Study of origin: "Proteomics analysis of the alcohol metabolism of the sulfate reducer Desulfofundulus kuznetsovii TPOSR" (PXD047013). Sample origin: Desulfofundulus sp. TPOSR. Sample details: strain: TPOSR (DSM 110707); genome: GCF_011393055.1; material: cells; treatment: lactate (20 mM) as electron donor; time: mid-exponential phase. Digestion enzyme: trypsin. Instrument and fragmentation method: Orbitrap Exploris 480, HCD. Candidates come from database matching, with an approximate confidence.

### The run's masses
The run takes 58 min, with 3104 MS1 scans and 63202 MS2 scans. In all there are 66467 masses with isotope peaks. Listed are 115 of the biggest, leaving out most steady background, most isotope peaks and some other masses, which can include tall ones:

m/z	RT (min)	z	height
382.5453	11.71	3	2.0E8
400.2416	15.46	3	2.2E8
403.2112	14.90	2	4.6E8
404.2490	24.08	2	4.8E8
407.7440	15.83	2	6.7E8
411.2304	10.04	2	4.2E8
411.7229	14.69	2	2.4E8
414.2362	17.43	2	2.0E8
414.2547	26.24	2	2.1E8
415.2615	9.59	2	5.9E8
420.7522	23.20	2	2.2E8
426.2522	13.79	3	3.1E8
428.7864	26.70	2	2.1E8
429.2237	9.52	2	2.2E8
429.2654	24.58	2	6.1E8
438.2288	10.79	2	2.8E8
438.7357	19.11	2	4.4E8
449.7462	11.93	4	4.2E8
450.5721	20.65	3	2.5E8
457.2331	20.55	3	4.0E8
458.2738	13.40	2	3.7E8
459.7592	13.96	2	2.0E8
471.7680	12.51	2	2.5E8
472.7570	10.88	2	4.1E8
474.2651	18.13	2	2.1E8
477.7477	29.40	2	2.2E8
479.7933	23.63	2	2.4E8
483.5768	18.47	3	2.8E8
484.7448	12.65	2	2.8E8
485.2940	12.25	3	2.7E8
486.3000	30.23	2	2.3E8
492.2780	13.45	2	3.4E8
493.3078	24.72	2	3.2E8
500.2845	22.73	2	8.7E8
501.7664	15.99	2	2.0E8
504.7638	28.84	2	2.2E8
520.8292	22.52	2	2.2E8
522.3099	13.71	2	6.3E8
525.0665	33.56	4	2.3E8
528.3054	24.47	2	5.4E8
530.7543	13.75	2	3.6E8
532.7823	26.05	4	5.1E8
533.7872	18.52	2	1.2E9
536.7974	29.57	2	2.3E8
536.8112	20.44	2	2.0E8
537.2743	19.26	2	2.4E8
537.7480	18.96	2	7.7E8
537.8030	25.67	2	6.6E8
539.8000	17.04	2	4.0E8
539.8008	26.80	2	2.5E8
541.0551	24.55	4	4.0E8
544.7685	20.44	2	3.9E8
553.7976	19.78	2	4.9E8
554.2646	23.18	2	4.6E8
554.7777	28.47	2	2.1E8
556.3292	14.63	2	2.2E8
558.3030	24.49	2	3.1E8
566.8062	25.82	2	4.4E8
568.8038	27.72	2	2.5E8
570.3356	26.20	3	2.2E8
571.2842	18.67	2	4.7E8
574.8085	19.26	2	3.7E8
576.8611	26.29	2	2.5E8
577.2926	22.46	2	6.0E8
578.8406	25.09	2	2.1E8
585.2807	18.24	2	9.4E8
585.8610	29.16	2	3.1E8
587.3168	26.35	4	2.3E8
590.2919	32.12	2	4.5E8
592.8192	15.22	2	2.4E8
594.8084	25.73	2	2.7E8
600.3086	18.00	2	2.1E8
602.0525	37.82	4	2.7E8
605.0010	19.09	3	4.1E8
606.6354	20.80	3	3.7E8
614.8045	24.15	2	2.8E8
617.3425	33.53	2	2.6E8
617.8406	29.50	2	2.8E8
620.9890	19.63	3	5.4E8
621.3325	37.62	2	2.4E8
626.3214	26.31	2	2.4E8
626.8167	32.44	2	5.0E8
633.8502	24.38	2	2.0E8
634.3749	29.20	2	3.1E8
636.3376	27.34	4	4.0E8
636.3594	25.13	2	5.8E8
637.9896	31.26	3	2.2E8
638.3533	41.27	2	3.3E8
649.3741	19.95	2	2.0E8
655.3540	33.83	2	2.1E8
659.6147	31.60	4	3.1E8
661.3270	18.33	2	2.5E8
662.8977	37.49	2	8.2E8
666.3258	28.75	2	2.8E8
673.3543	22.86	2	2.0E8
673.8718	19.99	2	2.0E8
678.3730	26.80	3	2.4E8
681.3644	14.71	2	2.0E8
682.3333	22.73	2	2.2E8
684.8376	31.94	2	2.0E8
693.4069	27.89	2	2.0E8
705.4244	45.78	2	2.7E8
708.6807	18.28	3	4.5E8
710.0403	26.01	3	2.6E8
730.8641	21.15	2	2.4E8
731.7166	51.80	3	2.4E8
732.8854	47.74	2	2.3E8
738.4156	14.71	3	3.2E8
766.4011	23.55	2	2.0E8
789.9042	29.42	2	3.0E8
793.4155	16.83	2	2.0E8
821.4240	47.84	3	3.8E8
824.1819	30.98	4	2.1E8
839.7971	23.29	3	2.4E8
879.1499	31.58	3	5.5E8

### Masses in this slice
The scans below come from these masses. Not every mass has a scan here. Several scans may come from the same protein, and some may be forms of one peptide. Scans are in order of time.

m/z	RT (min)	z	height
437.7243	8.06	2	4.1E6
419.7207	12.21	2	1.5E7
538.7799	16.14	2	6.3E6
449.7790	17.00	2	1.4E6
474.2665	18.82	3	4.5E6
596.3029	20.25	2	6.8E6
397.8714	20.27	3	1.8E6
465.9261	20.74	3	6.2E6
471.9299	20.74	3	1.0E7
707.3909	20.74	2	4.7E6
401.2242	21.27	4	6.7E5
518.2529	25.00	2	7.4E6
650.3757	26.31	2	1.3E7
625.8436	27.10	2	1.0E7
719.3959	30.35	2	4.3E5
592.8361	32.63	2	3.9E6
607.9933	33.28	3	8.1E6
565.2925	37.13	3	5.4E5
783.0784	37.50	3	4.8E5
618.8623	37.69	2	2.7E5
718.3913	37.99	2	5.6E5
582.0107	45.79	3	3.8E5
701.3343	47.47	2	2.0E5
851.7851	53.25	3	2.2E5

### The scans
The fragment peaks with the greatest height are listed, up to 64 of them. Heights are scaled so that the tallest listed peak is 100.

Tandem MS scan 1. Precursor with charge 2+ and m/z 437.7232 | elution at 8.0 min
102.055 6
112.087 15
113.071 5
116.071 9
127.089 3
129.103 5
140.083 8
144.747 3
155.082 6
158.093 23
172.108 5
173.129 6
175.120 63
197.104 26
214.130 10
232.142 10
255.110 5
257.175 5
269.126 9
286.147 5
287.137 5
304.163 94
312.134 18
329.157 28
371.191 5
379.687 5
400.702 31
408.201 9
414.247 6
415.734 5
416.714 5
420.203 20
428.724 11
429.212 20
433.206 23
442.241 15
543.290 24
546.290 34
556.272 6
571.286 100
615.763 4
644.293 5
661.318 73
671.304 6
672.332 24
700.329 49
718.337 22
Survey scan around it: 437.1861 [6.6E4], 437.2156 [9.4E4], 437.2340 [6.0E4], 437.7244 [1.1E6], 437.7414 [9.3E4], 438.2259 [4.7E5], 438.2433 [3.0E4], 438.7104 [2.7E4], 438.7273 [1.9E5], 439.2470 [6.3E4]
Identified fragments: y1 = 175.120; y2 = 304.163; y3 = 433.206; y4 = 546.290; y5 = 661.318; b2 = 214.130; b3 = 329.157; b4 = 442.241; b5 = 571.286; b5(2+) = 286.147; b6 = 700.329; y1-NH3 = 158.093; y2-NH3 = 287.137; y5-NH3 = 644.293; y6-NH3(2+) = 400.702; b2-NH3 = 197.104; b3-NH3 = 312.134; a4 = 414.247; a5 = 543.290; a6 = 672.332; precursor-H2O(2+) = 428.724; precursor-NH3(2+) = 429.212; immonium E = 102.055; immonium R-NH3 = 112.087
Best hit: GRDLEER, probability 99%
Source protein: FAD-dependent protein C-terminal domain-containing protein (SAMN02745219_00819, A0A1M6D481, Desulfofundulus thermosubterraneus)

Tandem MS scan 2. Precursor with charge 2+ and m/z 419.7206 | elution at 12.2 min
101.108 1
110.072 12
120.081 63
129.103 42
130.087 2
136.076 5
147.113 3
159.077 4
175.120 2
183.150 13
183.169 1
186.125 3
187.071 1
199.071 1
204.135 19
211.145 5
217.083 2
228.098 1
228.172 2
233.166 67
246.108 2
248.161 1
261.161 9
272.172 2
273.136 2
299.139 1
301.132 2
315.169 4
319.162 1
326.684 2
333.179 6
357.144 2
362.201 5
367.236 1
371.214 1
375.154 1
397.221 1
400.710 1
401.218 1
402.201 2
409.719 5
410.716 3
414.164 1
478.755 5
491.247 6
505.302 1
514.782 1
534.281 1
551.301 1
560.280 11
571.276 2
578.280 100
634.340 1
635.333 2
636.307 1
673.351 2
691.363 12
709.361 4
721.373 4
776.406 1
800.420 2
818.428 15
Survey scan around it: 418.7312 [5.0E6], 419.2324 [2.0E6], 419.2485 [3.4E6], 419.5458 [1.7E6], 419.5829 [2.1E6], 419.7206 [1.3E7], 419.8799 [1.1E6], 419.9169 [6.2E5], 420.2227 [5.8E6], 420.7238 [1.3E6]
Identified fragments: y1 = 147.113; y2 = 204.135; y3 = 333.179; y5 = 491.247; y6 = 578.280; y7 = 691.363; b2 = 261.161; y1-H2O = 129.103; y1-NH3 = 130.087; y2-H2O = 186.125; y3-H2O = 315.169; y4-H2O = 402.201; y7-H2O = 673.351; b4-H2O = 401.218; a2 = 233.166; precursor-H2O(2+) = 410.716; int(SA) = 159.077; int(EG) = 187.071; int(SE-H2O) = 199.071; int(SE) = 217.083; int(SAS-H2O) = 228.098; int(SAS) = 246.108; int(SASE) = 375.154; immonium K = 101.108; immonium F = 120.081
Best hit: FISASEGK, probability 99%
Source protein: F420-non-reducing hydrogenase iron-sulfur subunit (SAMN02745219_00996, A0A1M6DTT7, Desulfofundulus thermosubterraneus)

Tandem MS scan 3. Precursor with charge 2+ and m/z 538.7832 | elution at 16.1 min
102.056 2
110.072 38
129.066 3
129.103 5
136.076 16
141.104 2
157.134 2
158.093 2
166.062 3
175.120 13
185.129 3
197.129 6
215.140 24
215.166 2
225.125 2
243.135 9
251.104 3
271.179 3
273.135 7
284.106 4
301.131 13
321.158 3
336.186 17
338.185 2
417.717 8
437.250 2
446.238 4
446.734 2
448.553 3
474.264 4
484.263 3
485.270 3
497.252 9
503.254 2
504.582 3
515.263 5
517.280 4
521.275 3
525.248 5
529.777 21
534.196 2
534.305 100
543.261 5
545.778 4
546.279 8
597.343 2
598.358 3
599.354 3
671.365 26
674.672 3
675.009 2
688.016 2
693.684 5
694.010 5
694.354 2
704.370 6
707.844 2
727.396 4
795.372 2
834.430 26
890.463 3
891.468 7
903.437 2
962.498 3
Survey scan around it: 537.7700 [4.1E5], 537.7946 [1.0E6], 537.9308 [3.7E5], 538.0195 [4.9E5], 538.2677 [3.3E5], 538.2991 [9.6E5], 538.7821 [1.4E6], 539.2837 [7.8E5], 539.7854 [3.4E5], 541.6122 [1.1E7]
Identified fragments: y1 = 175.120; y2 = 338.185; y3 = 437.250; y4 = 534.305; y5 = 671.365; y5(2+) = 336.186; y6 = 834.430; y6(2+) = 417.717; y7(2+) = 474.264; b2 = 243.135; b4 = 543.261; y1-NH3 = 158.093; y2-NH3 = 321.158; y4-NH3 = 517.280; b2-H2O = 225.125; b4-H2O = 525.248; a1 = 102.056; a2 = 215.140; a4 = 515.263; precursor-H2O(2+) = 529.777; int(PV) = 197.129; int(YH-CO) = 273.135; int(YH) = 301.131; int(YHPV) = 497.252; immonium H = 110.072; immonium Y = 136.076
Best hit: EIYHPVYR, probability 99%
Source protein: Fe-S oxidoreductase (SAMN02745219_00785, A0A1M6CWW4, Desulfofundulus thermosubterraneus)

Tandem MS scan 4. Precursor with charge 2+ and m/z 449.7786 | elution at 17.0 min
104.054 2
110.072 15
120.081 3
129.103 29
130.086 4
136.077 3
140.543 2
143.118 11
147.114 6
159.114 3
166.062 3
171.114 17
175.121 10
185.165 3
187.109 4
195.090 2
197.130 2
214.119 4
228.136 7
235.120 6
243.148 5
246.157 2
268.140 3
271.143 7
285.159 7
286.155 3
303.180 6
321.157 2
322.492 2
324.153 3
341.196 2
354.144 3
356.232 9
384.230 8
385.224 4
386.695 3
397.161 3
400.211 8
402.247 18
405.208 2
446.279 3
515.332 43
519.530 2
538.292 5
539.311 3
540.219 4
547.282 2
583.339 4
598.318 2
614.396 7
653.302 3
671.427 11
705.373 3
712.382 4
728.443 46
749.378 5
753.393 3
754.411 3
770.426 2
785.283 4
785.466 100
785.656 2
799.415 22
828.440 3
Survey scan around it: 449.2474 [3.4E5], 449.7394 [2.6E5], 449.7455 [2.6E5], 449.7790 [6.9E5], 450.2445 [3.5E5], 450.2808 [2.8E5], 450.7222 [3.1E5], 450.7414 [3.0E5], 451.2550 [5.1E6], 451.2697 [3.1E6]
Identified fragments: y1 = 175.121; y2 = 303.180; y3 = 402.247; y4 = 515.332; y5 = 614.396; y6 = 671.427; y7 = 728.443; y8 = 785.466; b2 = 171.114; b3 = 228.136; b4 = 285.159; b5 = 384.230; y2-NH3 = 286.155; y3-NH3 = 385.224; a2 = 143.118; a5 = 356.232; int(GGV) = 214.119; int(GGGV) = 271.143
Best hit: LGGGVIVQR, probability 99%
Source protein: FAD-dependent protein C-terminal domain-containing protein (SAMN02745219_00819, A0A1M6D481, Desulfofundulus thermosubterraneus)

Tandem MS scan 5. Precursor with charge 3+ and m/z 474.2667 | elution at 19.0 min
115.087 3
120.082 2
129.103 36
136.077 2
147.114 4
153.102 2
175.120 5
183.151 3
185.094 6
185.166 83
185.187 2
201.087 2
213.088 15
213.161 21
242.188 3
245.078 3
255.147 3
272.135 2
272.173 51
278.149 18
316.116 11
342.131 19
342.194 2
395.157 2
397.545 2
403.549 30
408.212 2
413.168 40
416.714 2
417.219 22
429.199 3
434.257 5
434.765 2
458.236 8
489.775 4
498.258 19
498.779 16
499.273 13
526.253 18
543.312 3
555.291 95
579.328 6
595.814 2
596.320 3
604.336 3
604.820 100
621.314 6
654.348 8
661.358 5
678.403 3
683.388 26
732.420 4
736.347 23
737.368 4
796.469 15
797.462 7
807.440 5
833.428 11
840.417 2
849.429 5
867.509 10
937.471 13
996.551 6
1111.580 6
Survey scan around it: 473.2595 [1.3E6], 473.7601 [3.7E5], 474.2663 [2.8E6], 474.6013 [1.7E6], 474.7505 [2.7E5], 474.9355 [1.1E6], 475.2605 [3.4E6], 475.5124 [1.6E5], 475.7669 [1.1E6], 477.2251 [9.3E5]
Identified fragments: y1 = 175.120; y2 = 272.173; y4 = 458.236; y5 = 555.291; y5(2+) = 278.149; y6 = 683.388; y6(2+) = 342.194; y7 = 796.469; y11(2+) = 604.820; y11(3+) = 403.549; y12(2+) = 661.358; b2 = 213.161; b5 = 526.253; y2-NH3 = 255.147; y11-H2O(2+) = 595.814; a2 = 185.166; a5 = 498.258; int(LK) = 242.188; int(SD(-h2o)EV) = 413.168; y11-H2O(2+) iso1 = 596.320
Best hit: VLSD(-h2o)EVLKPGEPR, probability 35%; alternatively VLS(-h2o)DEVLKPGEPR, probability 35%; alternatively VLSDE(-h2o)VLKPGEPR, probability 20%
Source protein: Fe-S oxidoreductase (SAMN02745219_00785, A0A1M6CWW4, Desulfofundulus thermosubterraneus)

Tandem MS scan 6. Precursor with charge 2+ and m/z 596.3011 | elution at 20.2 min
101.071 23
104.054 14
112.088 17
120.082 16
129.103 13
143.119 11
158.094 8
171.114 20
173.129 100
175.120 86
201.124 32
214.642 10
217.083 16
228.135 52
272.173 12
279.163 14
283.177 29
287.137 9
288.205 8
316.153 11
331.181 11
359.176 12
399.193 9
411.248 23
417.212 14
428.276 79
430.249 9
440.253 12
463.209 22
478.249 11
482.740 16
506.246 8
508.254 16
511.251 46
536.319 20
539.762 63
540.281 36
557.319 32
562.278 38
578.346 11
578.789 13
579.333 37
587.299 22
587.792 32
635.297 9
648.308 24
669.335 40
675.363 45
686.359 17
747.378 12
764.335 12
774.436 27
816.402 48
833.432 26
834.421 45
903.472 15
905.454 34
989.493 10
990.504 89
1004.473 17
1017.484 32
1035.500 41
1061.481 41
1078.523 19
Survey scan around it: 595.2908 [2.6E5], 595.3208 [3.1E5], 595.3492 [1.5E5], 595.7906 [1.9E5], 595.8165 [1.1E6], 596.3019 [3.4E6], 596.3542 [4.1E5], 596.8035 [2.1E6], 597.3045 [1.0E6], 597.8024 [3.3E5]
Identified fragments: y1 = 175.120; y3 = 428.276; y4 = 557.319; y5 = 686.359; y6 = 833.432; y7(2+) = 482.740; y8(2+) = 511.251; y9 = 1078.523; y9(2+) = 539.762; b2 = 171.114; b3 = 228.135; b4 = 359.176; b5 = 506.246; b7 = 764.335; b9 = 1017.484; y1-NH3 = 158.094; y3-NH3 = 411.248; y5-NH3 = 669.335; y6-NH3 = 816.402; y8-NH3 = 1004.473; y9-NH3 = 1061.481; a2 = 143.119; a4 = 331.181; a5 = 478.249; a9 = 989.493; precursor-H2O(2+) = 587.299; precursor-NH3(2+) = 587.792; immonium M = 104.054; immonium R-NH3 = 112.088; immonium F = 120.082
Best hit: LGGMFEEPRR, probability 99%
Source protein: Fe-S oxidoreductase (SAMN02745219_00785, A0A1M6CWW4, Desulfofundulus thermosubterraneus)

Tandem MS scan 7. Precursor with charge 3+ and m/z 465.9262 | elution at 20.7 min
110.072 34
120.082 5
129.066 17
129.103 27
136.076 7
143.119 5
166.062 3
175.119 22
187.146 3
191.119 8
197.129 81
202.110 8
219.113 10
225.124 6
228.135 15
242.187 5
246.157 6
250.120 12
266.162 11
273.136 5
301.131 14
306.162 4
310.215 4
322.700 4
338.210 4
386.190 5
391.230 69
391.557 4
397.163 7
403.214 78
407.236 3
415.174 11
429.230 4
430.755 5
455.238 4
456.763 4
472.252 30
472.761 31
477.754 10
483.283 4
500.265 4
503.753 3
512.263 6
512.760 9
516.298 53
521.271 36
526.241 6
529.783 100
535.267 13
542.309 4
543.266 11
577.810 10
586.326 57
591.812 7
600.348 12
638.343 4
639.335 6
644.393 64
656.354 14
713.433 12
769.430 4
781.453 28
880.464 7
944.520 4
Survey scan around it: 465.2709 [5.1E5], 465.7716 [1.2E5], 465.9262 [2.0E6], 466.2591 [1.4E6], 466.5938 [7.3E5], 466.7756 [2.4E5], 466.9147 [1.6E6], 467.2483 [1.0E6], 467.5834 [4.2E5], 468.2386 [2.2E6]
Identified fragments: y1 = 175.119; y2 = 306.162; y3 = 403.214; y3(2+) = 202.110; y4 = 516.298; y5 = 644.393; y5(2+) = 322.700; y6 = 781.453; y6(2+) = 391.230; y7 = 944.520; y7(2+) = 472.761; y8(2+) = 529.783; y9(2+) = 586.326; b2 = 225.124; b3 = 338.210; b7 = 880.464; y3-NH3 = 386.190; y8-NH3(2+) = 521.271; y9-NH3(2+) = 577.810; a2 = 197.129; a3 = 310.215; int(IN) = 228.135; int(KL) = 242.187; int(HK) = 266.162; int(YH-CO) = 273.136; int(YH) = 301.131; int(NYH) = 415.174; int(YHKL) = 542.309; int(NYHK) = 543.266; immonium H = 110.072; immonium Y = 136.076
Best hit: (pyro)-EIINYHKLPMR, probability 75%
Source protein: Fe-S oxidoreductase (SAMN02745219_00785, A0A1M6CWW4, Desulfofundulus thermosubterraneus), if the peptide is right

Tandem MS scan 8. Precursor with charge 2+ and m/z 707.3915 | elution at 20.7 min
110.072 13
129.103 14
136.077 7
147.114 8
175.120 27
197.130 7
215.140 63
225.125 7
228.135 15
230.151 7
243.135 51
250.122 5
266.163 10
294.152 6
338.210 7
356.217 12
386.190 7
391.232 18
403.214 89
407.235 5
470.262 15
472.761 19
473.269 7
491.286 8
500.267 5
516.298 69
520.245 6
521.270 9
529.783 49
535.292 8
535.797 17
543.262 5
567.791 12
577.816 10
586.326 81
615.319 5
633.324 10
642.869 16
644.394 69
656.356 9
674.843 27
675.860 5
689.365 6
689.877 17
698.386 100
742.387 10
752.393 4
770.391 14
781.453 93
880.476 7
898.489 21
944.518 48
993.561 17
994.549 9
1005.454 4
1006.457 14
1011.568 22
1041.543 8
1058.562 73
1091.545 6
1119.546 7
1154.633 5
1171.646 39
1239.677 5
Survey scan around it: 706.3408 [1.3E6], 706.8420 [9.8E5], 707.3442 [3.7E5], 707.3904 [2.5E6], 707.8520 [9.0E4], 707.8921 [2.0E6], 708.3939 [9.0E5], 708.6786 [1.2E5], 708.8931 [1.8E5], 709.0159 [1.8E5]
Identified fragments: y1 = 175.120; y3 = 403.214; y4 = 516.298; y5 = 644.394; y6 = 781.453; y6(2+) = 391.232; y7 = 944.518; y7(2+) = 472.761; y8 = 1058.562; y8(2+) = 529.783; y9 = 1171.646; y9(2+) = 586.326; y10(2+) = 642.869; b2 = 243.135; b3 = 356.217; b4 = 470.262; b5 = 633.324; b6 = 770.391; b7 = 898.489; b8 = 1011.568; y3-NH3 = 386.190; y8-NH3 = 1041.543; y8-NH3(2+) = 521.270; y9-NH3(2+) = 577.816; b2-H2O = 225.125; b3-H2O = 338.210; b5-H2O = 615.319; b7-H2O = 880.476; b8-H2O = 993.561; b8-NH3 = 994.549; a2 = 215.140; a6 = 742.387; precursor-H2O(2+) = 698.386; int(IN) = 228.135; int(HK) = 266.163; immonium H = 110.072; immonium Y = 136.077
Best hit: EIINYHKLPMR, probability 99%
Source protein: Fe-S oxidoreductase (SAMN02745219_00785, A0A1M6CWW4, Desulfofundulus thermosubterraneus)

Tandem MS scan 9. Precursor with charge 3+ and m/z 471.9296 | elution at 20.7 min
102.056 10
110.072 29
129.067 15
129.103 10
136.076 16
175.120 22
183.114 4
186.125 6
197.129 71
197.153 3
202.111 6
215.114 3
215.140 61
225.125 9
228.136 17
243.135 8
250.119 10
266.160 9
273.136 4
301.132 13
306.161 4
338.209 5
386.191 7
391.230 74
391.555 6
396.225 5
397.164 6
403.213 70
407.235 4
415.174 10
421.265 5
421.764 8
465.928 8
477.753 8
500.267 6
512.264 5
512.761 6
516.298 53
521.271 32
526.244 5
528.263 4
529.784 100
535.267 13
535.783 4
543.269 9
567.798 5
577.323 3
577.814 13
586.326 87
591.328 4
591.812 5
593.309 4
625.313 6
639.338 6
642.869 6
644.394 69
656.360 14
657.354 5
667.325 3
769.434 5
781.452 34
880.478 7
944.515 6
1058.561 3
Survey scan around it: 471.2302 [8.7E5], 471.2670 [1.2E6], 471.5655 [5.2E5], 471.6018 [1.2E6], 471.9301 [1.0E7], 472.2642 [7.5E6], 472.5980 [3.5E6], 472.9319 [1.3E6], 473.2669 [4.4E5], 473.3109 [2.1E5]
The same neutral mass as scan 8, in a different charge state and at about the same time. Shared peaks include that scan's y5, y6, y6(2+), y7, y8, y8(2+), y9(2+) and y10(2+).
Identified fragments: y1 = 175.120; y2 = 306.161; y3 = 403.213; y3(2+) = 202.111; y4 = 516.298; y5 = 644.394; y6 = 781.452; y6(2+) = 391.230; y7 = 944.515; y8 = 1058.561; y8(2+) = 529.784; y9(2+) = 586.326; y10(2+) = 642.869; b2 = 243.135; y3-NH3 = 386.191; y8-NH3(2+) = 521.271; y9-NH3(2+) = 577.814; b2-H2O = 225.125; b3-H2O = 338.209; b7-H2O = 880.478; a1 = 102.056; a2 = 215.140; precursor-H2O(3+) = 465.928; int(IN) = 228.136; int(HK) = 266.160; int(YH-CO) = 273.136; int(YH) = 301.132; int(NYH) = 415.174; int(NYHK) = 543.269; immonium H = 110.072; immonium Y = 136.076
Best hit: EIINYHKLPMR, probability 99%
Source protein: Fe-S oxidoreductase (SAMN02745219_00785, A0A1M6CWW4, Desulfofundulus thermosubterraneus)

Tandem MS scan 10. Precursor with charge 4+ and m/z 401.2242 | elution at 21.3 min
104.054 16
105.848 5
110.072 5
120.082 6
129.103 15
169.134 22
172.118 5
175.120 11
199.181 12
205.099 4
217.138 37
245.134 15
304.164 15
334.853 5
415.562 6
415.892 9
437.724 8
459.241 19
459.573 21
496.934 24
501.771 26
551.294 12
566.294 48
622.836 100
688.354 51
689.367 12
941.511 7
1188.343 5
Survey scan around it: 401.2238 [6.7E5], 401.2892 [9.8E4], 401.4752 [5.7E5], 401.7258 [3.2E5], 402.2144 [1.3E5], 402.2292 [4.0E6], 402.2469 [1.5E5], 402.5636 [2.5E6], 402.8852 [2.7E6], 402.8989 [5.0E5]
Identified fragments: y1 = 175.120; y2 = 304.164; y7(2+) = 437.724; y8(2+) = 501.771; y8(3+) = 334.853; y9(2+) = 566.294; y10(2+) = 622.836; y10(3+) = 415.562; y11(2+) = 688.354; y11(3+) = 459.241; y12(3+) = 496.934; a2 = 199.181; int(LM-CO) = 217.138; int(LM) = 245.134; immonium M = 104.054; y11(3+) iso1 = 459.573
Best hit: ILMLEKGRDLEER, probability 99%
Source protein: FAD-dependent protein C-terminal domain-containing protein (SAMN02745219_00819, A0A1M6D481, Desulfofundulus thermosubterraneus)

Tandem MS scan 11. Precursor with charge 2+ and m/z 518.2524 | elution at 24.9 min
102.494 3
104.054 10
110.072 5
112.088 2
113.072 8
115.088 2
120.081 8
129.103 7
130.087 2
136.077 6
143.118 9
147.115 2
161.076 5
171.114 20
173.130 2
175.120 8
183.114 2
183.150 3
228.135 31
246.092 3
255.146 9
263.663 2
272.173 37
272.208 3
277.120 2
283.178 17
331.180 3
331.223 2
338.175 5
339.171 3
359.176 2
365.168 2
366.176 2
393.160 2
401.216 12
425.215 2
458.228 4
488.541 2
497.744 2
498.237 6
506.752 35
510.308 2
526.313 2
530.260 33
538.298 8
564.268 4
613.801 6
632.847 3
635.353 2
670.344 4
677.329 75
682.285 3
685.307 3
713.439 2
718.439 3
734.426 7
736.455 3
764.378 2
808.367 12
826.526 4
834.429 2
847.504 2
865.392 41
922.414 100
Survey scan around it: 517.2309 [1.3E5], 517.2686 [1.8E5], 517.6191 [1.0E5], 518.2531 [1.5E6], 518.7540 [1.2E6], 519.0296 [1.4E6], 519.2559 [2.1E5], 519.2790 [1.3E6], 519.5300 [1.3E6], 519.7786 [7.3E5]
Relative to scan 6, this peptide measures about 156.10 Da lighter. Shared peaks include scan 6's b2, b3, b4 and y1. Moved by the same mass: scan 6's y3 to 272.173 (y2 here), y4 to 401.216 (y3 here), y5 to 530.260 (y4 here), y6 to 677.329 (y5 here), y9 to 922.414 (y8 here).
Identified fragments: y1 = 175.120; y2 = 272.173; y3 = 401.216; y4 = 530.260; y5 = 677.329; y5(2+) = 339.171; y6 = 808.367; y7 = 865.392; y8 = 922.414; b2 = 171.114; b3 = 228.135; b4 = 359.176; y2-NH3 = 255.146; a2 = 143.118; a4 = 331.180; int(GGM) = 246.092; int(FE) = 277.120; int(GGMF) = 393.160; immonium M = 104.054; immonium R-NH3 = 112.088; immonium F = 120.081
Best hit: LGGMFEEPR, probability 99%
Source protein: Fe-S oxidoreductase (SAMN02745219_00785, A0A1M6CWW4, Desulfofundulus thermosubterraneus)

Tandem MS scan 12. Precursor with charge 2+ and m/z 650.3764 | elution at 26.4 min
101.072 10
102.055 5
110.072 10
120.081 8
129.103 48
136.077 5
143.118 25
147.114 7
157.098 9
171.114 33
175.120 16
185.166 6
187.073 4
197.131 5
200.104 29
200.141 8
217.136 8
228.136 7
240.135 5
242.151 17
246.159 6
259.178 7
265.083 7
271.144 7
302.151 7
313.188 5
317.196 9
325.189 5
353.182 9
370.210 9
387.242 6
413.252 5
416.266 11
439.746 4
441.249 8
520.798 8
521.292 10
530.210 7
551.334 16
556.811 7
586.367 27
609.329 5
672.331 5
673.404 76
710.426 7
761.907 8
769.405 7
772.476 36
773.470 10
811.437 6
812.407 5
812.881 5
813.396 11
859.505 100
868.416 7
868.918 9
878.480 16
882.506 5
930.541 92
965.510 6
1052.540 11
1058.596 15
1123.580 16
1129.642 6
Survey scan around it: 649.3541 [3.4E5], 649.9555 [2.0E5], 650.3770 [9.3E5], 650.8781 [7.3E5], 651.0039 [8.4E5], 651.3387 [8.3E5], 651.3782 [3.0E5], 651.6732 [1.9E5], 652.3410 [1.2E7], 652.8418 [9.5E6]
Identified fragments: y1 = 175.120; y2 = 246.159; y3 = 317.196; y4 = 416.266; y6 = 586.367; y7 = 673.404; y8 = 772.476; y9 = 859.505; y10 = 930.541; y11 = 1058.596; y12 = 1129.642; b2 = 171.114; b3 = 242.151; b4 = 370.210; b5 = 441.249; y11-H2O(2+) = 520.798; y11-NH3(2+) = 521.292; y12-NH3(2+) = 556.811; b4-NH3 = 353.182; a2 = 143.118; a5 = 413.252; int(AQ) = 200.104; int(AQA) = 271.144; int(LAQ) = 313.188; immonium Q = 101.072
Best hit: GLAQASVSGIVAAR, probability 99%
Source protein: FAD-dependent protein C-terminal domain-containing protein (SAMN02745219_00819, A0A1M6D481, Desulfofundulus thermosubterraneus)

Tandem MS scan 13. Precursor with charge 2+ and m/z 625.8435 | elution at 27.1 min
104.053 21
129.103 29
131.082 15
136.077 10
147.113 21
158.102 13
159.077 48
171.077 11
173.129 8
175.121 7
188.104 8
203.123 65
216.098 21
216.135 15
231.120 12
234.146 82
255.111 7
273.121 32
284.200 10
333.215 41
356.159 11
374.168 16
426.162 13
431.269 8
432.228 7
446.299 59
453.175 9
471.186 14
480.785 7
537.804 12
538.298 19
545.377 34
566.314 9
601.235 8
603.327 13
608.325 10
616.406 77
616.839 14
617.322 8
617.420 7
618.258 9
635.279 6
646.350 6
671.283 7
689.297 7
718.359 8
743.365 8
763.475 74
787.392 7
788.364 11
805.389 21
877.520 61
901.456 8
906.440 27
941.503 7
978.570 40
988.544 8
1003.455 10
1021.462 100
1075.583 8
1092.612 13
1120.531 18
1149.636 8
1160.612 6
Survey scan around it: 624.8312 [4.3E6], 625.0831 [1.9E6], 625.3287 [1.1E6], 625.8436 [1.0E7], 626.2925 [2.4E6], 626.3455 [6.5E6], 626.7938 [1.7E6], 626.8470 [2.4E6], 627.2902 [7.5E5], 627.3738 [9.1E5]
Identified fragments: y1 = 147.113; y2 = 234.146; y3 = 333.215; y4 = 446.299; y6 = 616.406; y7 = 763.475; y8 = 877.520; y9 = 978.570; y10 = 1092.612; y11 = 1149.636; b2 = 159.077; b3 = 273.121; b4 = 374.168; b6 = 635.279; b8 = 805.389; y1-H2O = 129.103; y2-H2O = 216.135; y9-H2O(2+) = 480.785; y10-NH3 = 1075.583; y10-H2O(2+) = 537.804; y10-NH3(2+) = 538.298; y11-H2O(2+) = 566.314; b3-H2O = 255.111; b4-H2O = 356.159; b5-NH3 = 471.186; b6-NH3 = 618.258; b7-NH3 = 689.297; b8-NH3 = 788.364; a2 = 131.082; precursor-H2O(2+) = 616.839; int(NT-CO) = 188.104; int(NT) = 216.098; int(AVL) = 284.200; int(FAVL) = 431.269; int(NFAV) = 432.228
Best hit: TGNTNFAVLVSK, probability 99%
Source protein: FAD-dependent protein C-terminal domain-containing protein (SAMN02745219_00819, A0A1M6D481, Desulfofundulus thermosubterraneus)
Probably mixed in: MVDTSDEWIR, charge 2, m/z 626.29; its peaks: y1 = 175.121; b2 = 231.120; y4 = 603.327; y5 = 718.359; y7 = 906.440; y8 = 1021.462; y9 = 1120.531

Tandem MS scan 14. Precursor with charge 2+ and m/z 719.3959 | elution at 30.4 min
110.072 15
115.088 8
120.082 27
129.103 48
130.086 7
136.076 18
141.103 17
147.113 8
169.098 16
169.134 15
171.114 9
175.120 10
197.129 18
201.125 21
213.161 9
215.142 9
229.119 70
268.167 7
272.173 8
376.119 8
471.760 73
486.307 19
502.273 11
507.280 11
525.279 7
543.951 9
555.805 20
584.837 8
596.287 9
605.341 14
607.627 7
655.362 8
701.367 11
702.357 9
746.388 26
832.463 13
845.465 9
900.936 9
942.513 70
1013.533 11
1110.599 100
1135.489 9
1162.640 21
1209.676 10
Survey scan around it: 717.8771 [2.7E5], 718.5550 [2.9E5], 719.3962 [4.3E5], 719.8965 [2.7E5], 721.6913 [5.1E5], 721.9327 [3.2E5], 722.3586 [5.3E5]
Identified fragments: y1 = 175.120; y4 = 486.307; y6 = 746.388; y7 = 845.465; y8 = 942.513; y8(2+) = 471.760; y9(2+) = 507.280; y10 = 1110.599; y10(2+) = 555.805; y11 = 1209.676; y11(2+) = 605.341; b2 = 229.119; b11 = 1162.640; a2 = 201.125; int(PA-CO) = 141.103; int(PA) = 169.098; int(VP-CO) = 169.134; int(VP) = 197.129; int(LT) = 215.142; int(VPA) = 268.167
Best hit: VEVPAPVMEPLTR, probability 99%
Source protein: FAD-dependent protein C-terminal domain-containing protein (SAMN02745219_00819, A0A1M6D481, Desulfofundulus thermosubterraneus)

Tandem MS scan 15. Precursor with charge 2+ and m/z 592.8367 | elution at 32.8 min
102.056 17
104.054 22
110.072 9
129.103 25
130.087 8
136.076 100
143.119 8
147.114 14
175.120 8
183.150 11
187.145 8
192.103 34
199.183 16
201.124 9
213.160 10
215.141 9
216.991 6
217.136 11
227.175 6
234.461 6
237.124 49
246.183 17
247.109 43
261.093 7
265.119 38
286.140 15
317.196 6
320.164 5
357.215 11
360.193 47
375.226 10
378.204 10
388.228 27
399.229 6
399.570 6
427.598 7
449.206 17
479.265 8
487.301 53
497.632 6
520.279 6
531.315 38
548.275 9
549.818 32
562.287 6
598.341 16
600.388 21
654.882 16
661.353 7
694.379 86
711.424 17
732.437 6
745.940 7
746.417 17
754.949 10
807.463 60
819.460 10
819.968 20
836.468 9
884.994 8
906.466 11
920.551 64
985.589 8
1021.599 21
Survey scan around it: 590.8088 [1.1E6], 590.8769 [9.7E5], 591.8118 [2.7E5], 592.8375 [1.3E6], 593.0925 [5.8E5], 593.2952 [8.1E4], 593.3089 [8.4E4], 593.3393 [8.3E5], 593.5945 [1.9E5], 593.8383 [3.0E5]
Identified fragments: y1 = 147.114; y2 = 246.183; y3 = 375.226; y5 = 531.315; y6 = 694.379; y7 = 807.463; y8 = 920.551; y9 = 1021.599; b2 = 265.119; b3 = 378.204; y1-H2O = 129.103; y1-NH3 = 130.087; y3-H2O = 357.215; b2-H2O = 247.109; b3-H2O = 360.193; a2 = 237.124; int(TL-CO) = 187.145; int(LL-CO) = 199.183; int(TL) = 215.141; int(LL) = 227.175; int(GVE) = 286.140; int(YGV) = 320.164; int(YGVE) = 449.206; immonium E = 102.056; immonium Y = 136.076
Best hit: YTLLYGVEVK, probability 99%
Source protein: FAD-dependent protein C-terminal domain-containing protein (SAMN02745219_00819, A0A1M6D481, Desulfofundulus thermosubterraneus)

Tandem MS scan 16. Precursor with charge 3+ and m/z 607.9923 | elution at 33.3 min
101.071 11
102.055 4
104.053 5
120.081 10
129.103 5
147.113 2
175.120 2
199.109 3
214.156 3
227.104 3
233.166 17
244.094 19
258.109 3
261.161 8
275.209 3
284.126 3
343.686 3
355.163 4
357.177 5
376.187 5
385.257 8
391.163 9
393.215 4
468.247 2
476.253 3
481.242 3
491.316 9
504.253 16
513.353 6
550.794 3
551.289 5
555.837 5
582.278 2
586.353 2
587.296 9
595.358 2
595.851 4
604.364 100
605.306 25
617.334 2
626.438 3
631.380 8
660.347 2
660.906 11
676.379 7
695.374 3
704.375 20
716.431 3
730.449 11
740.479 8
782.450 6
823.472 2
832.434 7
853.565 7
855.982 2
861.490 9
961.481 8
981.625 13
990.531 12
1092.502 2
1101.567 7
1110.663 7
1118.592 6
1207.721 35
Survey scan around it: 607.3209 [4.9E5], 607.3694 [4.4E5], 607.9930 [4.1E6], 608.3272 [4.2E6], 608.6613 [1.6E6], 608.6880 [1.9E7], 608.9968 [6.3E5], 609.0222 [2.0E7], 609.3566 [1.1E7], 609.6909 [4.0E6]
Identified fragments: y1 = 147.113; y2 = 275.209; y5 = 631.380; y6 = 730.449; y7 = 861.490; y8 = 990.531; y9 = 1118.592; b5 = 605.306; b6 = 704.375; b7 = 832.434; b8 = 961.481; b8(2+) = 481.242; y1-H2O = 129.103; y9-NH3 = 1101.567; y9-H2O(2+) = 550.794; y9-NH3(2+) = 551.289; b5-H2O = 587.296; b6-H2O(2+) = 343.686; a6 = 676.379; int(VQE) = 357.177; immonium Q = 101.071; immonium E = 102.055; immonium M = 104.053; immonium F = 120.081
Best hit: RFAETVQEMVNELKK, probability 99%
Source protein: F420-non-reducing hydrogenase iron-sulfur subunit (SAMN02745219_00996, A0A1M6DTT7, Desulfofundulus thermosubterraneus)
Probably mixed in: IFDQIPEGALNIKPIR, charge 3, m/z 608.69; its peaks: y1 = 175.120; b2 = 261.161; b3 = 376.187; y3 = 385.257; y4 = 513.353; b5 = 617.334; y5 = 626.438; y6 = 740.479; y7 = 853.565; y9 = 981.625; y10 = 1110.663; y11 = 1207.721

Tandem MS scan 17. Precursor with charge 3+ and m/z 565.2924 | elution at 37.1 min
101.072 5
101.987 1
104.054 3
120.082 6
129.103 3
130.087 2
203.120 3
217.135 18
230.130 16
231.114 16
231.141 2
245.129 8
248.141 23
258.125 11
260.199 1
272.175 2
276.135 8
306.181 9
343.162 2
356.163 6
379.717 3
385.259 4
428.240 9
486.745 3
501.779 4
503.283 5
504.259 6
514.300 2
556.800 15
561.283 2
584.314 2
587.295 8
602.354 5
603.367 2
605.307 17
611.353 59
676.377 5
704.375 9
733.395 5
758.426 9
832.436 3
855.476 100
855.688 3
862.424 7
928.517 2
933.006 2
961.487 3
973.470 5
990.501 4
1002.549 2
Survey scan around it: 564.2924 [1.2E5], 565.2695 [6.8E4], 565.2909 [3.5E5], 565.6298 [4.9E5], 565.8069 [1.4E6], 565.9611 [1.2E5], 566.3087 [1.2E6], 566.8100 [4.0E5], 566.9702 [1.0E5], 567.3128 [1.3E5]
Against scan 16, the neutral mass is about 128.10 Da lighter. Shared peaks include that scan's b5, b6, b7 and b8. Shifted by that mass: scan 16's y5 to 503.283 (y4 here), y6 to 602.354 (y5 here), y7 to 733.395 (y6 here), y9 to 990.501 (y8 here).
Identified fragments: y2 = 260.199; y4 = 503.283; y5 = 602.354; y6 = 733.395; y8 = 990.501; b4 = 504.259; b5 = 605.307; b6 = 704.375; b7 = 832.436; b8 = 961.487; y1-H2O = 129.103; y1-NH3 = 130.087; y8-NH3 = 973.470; y8-H2O(2+) = 486.745; b5-H2O = 587.295; a6 = 676.377; int(VNE) = 343.162; immonium Q = 101.072; immonium M = 104.054; immonium F = 120.082
Best hit: RFAETVQEMVNELK, probability 99%
Source protein: F420-non-reducing hydrogenase iron-sulfur subunit (SAMN02745219_00996, A0A1M6DTT7, Desulfofundulus thermosubterraneus)

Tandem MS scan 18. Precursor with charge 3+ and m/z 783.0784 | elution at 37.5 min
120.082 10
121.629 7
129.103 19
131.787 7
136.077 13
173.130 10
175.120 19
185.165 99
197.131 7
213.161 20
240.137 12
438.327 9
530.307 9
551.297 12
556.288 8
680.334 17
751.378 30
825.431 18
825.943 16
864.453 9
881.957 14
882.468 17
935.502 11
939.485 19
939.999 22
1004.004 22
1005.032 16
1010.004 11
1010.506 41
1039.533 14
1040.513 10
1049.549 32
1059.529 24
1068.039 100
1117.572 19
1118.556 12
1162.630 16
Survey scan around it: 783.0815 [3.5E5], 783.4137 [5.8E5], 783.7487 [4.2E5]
Identified fragments: y1 = 175.120; y4 = 551.297; y5 = 680.334; y6 = 751.378; y7 = 864.453; y8 = 935.502; y9 = 1049.549; y10 = 1162.630; y14(2+) = 825.431; y16(2+) = 939.485; y17(2+) = 1004.004; y18(2+) = 1039.533; y19(2+) = 1068.039; y20(2+) = 1117.572; b2 = 213.161; y19-NH3(2+) = 1059.529; b16-NH3(2+) = 825.943; a2 = 185.165; immonium Y = 136.077
Best hit: LVGAEDLTEEKLNALAENVYR, probability 99%
Source protein: Fe-S oxidoreductase (SAMN02745219_00785, A0A1M6CWW4, Desulfofundulus thermosubterraneus)

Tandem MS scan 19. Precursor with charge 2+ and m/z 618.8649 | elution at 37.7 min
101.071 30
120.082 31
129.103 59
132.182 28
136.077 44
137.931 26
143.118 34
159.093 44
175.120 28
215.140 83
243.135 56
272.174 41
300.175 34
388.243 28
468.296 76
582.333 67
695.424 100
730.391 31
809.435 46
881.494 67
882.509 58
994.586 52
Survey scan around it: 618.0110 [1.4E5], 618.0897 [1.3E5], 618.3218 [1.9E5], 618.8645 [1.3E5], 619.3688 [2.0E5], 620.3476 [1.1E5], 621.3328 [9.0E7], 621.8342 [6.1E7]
Identified fragments: y1 = 175.120; y2 = 272.174; y4 = 468.296; y5 = 582.333; y6 = 695.424; y7 = 881.494; y8 = 994.586; b2 = 243.135; a2 = 215.140; int(LW) = 300.175; immonium W = 159.093
Best hit: EILWLNPVPR, probability 99%
Source protein: VWA domain containing CoxE-like protein (SAMN02745219_02809, A0A1M6K7I2, Desulfofundulus thermosubterraneus)

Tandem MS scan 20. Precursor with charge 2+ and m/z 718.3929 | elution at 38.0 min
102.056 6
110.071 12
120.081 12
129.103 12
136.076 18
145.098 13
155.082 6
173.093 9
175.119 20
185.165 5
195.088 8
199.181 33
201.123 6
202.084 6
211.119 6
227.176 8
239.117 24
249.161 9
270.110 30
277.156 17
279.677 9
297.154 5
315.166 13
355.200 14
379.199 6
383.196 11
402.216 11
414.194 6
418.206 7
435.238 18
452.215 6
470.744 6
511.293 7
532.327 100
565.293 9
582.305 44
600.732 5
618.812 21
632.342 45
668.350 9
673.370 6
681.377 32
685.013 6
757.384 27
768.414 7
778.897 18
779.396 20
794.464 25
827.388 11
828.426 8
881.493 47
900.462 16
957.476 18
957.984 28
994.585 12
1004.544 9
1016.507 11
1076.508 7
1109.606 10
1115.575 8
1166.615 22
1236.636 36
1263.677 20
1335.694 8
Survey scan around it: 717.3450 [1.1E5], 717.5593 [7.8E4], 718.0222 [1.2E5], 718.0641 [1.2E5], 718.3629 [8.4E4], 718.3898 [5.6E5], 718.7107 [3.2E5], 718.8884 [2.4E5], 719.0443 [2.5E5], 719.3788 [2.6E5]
Identified fragments: y1 = 175.119; y3 = 435.238; y4 = 582.305; y5 = 681.377; y6 = 794.464; y7 = 881.493; y8 = 994.585; y9 = 1109.606; y10 = 1166.615; y11 = 1263.677; y11(2+) = 632.342; b2 = 173.093; y3-NH3 = 418.206; b2-H2O = 155.082; a2 = 145.098; int(PGD) = 270.110; int(PGDL) = 383.196; immonium F = 120.081; immonium Y = 136.076
Best hit: ATPGDLSLVFPYR, probability 90%
Source protein: FAD-dependent protein C-terminal domain-containing protein (SAMN02745219_00819, A0A1M6D481, Desulfofundulus thermosubterraneus)

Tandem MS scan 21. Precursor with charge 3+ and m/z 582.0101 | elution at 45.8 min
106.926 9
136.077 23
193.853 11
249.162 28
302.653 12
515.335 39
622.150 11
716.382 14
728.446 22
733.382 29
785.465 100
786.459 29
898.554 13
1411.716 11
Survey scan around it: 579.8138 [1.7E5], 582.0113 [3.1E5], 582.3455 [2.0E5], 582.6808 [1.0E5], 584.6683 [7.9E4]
Compared with scan 4, this peptide measures about 845.47 Da heavier. Recurring here: that scan's y4, y7 and y8.
Identified fragments: y4 = 515.335; y7 = 728.446; y8 = 785.465; y9 = 898.554; b7 = 733.382; a2 = 249.162; immonium Y = 136.077
Best hit: YIASLANLLGGGVIVQR, probability 90%
Source protein: FAD-dependent protein C-terminal domain-containing protein (SAMN02745219_00819, A0A1M6D481, Desulfofundulus thermosubterraneus)

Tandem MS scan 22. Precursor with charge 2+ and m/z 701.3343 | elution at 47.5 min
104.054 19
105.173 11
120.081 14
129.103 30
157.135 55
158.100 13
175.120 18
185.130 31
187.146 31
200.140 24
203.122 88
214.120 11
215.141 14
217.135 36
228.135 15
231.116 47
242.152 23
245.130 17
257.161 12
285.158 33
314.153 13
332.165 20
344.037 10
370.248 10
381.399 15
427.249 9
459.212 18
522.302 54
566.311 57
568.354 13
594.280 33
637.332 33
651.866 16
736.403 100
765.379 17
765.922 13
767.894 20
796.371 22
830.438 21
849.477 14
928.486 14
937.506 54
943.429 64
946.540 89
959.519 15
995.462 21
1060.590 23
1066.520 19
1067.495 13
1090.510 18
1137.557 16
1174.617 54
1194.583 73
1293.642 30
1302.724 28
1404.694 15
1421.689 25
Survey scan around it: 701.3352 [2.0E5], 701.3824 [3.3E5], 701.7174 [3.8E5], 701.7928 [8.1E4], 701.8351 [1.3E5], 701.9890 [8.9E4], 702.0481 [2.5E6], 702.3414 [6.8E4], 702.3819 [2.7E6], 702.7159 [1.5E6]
Identified fragments: no ion series assigned
Best hit: unidentified

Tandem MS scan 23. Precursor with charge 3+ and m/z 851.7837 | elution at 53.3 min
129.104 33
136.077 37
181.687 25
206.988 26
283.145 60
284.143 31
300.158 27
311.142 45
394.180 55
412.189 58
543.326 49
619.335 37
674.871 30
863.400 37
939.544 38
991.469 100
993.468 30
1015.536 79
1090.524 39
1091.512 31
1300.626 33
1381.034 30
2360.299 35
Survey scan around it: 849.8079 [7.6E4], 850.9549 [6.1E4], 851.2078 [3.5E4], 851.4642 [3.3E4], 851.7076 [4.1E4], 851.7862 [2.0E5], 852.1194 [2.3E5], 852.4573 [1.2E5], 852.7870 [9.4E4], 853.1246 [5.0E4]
Identified fragments: y5 = 619.335; y7 = 863.400; y9 = 991.469; y10 = 1090.524; b2 = 311.142; b3 = 412.189; y1-H2O = 129.104; b3-H2O = 394.180; b18-H2O(2+) = 1015.536; a2 = 283.145; int(PW) = 284.143; immonium Y = 136.077
Best hit: YFTLPGKLFPWLVGAEDLTEEK, probability 90%
Source protein: Fe-S oxidoreductase (SAMN02745219_00785, A0A1M6CWW4, Desulfofundulus thermosubterraneus)

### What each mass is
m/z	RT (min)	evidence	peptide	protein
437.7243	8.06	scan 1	GRDLEER	FAD-dependent protein C-terminal domain-containing protein (A0A1M6D481)
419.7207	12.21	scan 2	FISASEGK	F420-non-reducing hydrogenase iron-sulfur subunit (A0A1M6DTT7)
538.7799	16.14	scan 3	EIYHPVYR	Fe-S oxidoreductase (A0A1M6CWW4)
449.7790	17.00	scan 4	LGGGVIVQR	FAD-dependent protein C-terminal domain-containing protein (A0A1M6D481)
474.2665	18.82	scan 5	VLSD(-h2o)EVLKPGEPR (site uncertain)	Fe-S oxidoreductase (A0A1M6CWW4)
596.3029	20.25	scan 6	LGGMFEEPRR	Fe-S oxidoreductase (A0A1M6CWW4)
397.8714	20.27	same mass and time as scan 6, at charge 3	LGGMFEEPRR	Fe-S oxidoreductase (A0A1M6CWW4)
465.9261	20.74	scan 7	(pyro)-EIINYHKLPMR (uncertain)	Fe-S oxidoreductase (A0A1M6CWW4), if the peptide is right
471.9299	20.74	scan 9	EIINYHKLPMR	Fe-S oxidoreductase (A0A1M6CWW4)
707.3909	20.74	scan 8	EIINYHKLPMR	Fe-S oxidoreductase (A0A1M6CWW4)
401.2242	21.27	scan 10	ILMLEKGRDLEER	FAD-dependent protein C-terminal domain-containing protein (A0A1M6D481)
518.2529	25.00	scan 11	LGGMFEEPR	Fe-S oxidoreductase (A0A1M6CWW4)
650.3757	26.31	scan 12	GLAQASVSGIVAAR	FAD-dependent protein C-terminal domain-containing protein (A0A1M6D481)
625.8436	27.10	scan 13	TGNTNFAVLVSK	FAD-dependent protein C-terminal domain-containing protein (A0A1M6D481)
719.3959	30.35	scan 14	VEVPAPVMEPLTR	FAD-dependent protein C-terminal domain-containing protein (A0A1M6D481)
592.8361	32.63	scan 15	YTLLYGVEVK	FAD-dependent protein C-terminal domain-containing protein (A0A1M6D481)
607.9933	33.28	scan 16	RFAETVQEMVNELKK	F420-non-reducing hydrogenase iron-sulfur subunit (A0A1M6DTT7)
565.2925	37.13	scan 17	RFAETVQEMVNELK	F420-non-reducing hydrogenase iron-sulfur subunit (A0A1M6DTT7)
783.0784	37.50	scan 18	LVGAEDLTEEKLNALAENVYR	Fe-S oxidoreductase (A0A1M6CWW4)
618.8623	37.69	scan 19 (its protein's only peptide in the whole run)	EILWLNPVPR	VWA domain containing CoxE-like protein (A0A1M6K7I2) (rests on one peptide)
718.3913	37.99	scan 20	ATPGDLSLVFPYR	FAD-dependent protein C-terminal domain-containing protein (A0A1M6D481)
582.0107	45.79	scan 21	YIASLANLLGGGVIVQR	FAD-dependent protein C-terminal domain-containing protein (A0A1M6D481)
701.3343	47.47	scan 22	unassigned	-
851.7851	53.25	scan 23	YFTLPGKLFPWLVGAEDLTEEK	Fe-S oxidoreductase (A0A1M6CWW4)

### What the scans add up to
- Scans 1, 4, 10, 12, 13, 14, 15, 20 and 21: 9 peptides of FAD-dependent protein C-terminal domain-containing protein (SAMN02745219_00819, A0A1M6D481, Desulfofundulus thermosubterraneus). These scans cover residues 32-44, 237-249, 299-310, 325-341, 368-380, 403-412 and 443-456 of its 465 residues.
- Scans 2, 16 and 17: 3 peptides of F420-non-reducing hydrogenase iron-sulfur subunit (SAMN02745219_00996, A0A1M6DTT7, Desulfofundulus thermosubterraneus). These scans cover residues 5-27 of its 39 residues.
- Scans 3, 5, 6, 8, 9, 11, 18 and 23: 7 peptides of Fe-S oxidoreductase (SAMN02745219_00785, A0A1M6CWW4, Desulfofundulus thermosubterraneus). These scans cover residues 15-27, 78-85, 96-127, 357-366 and 439-449 of its 463 residues. Scan 7 may belong here too.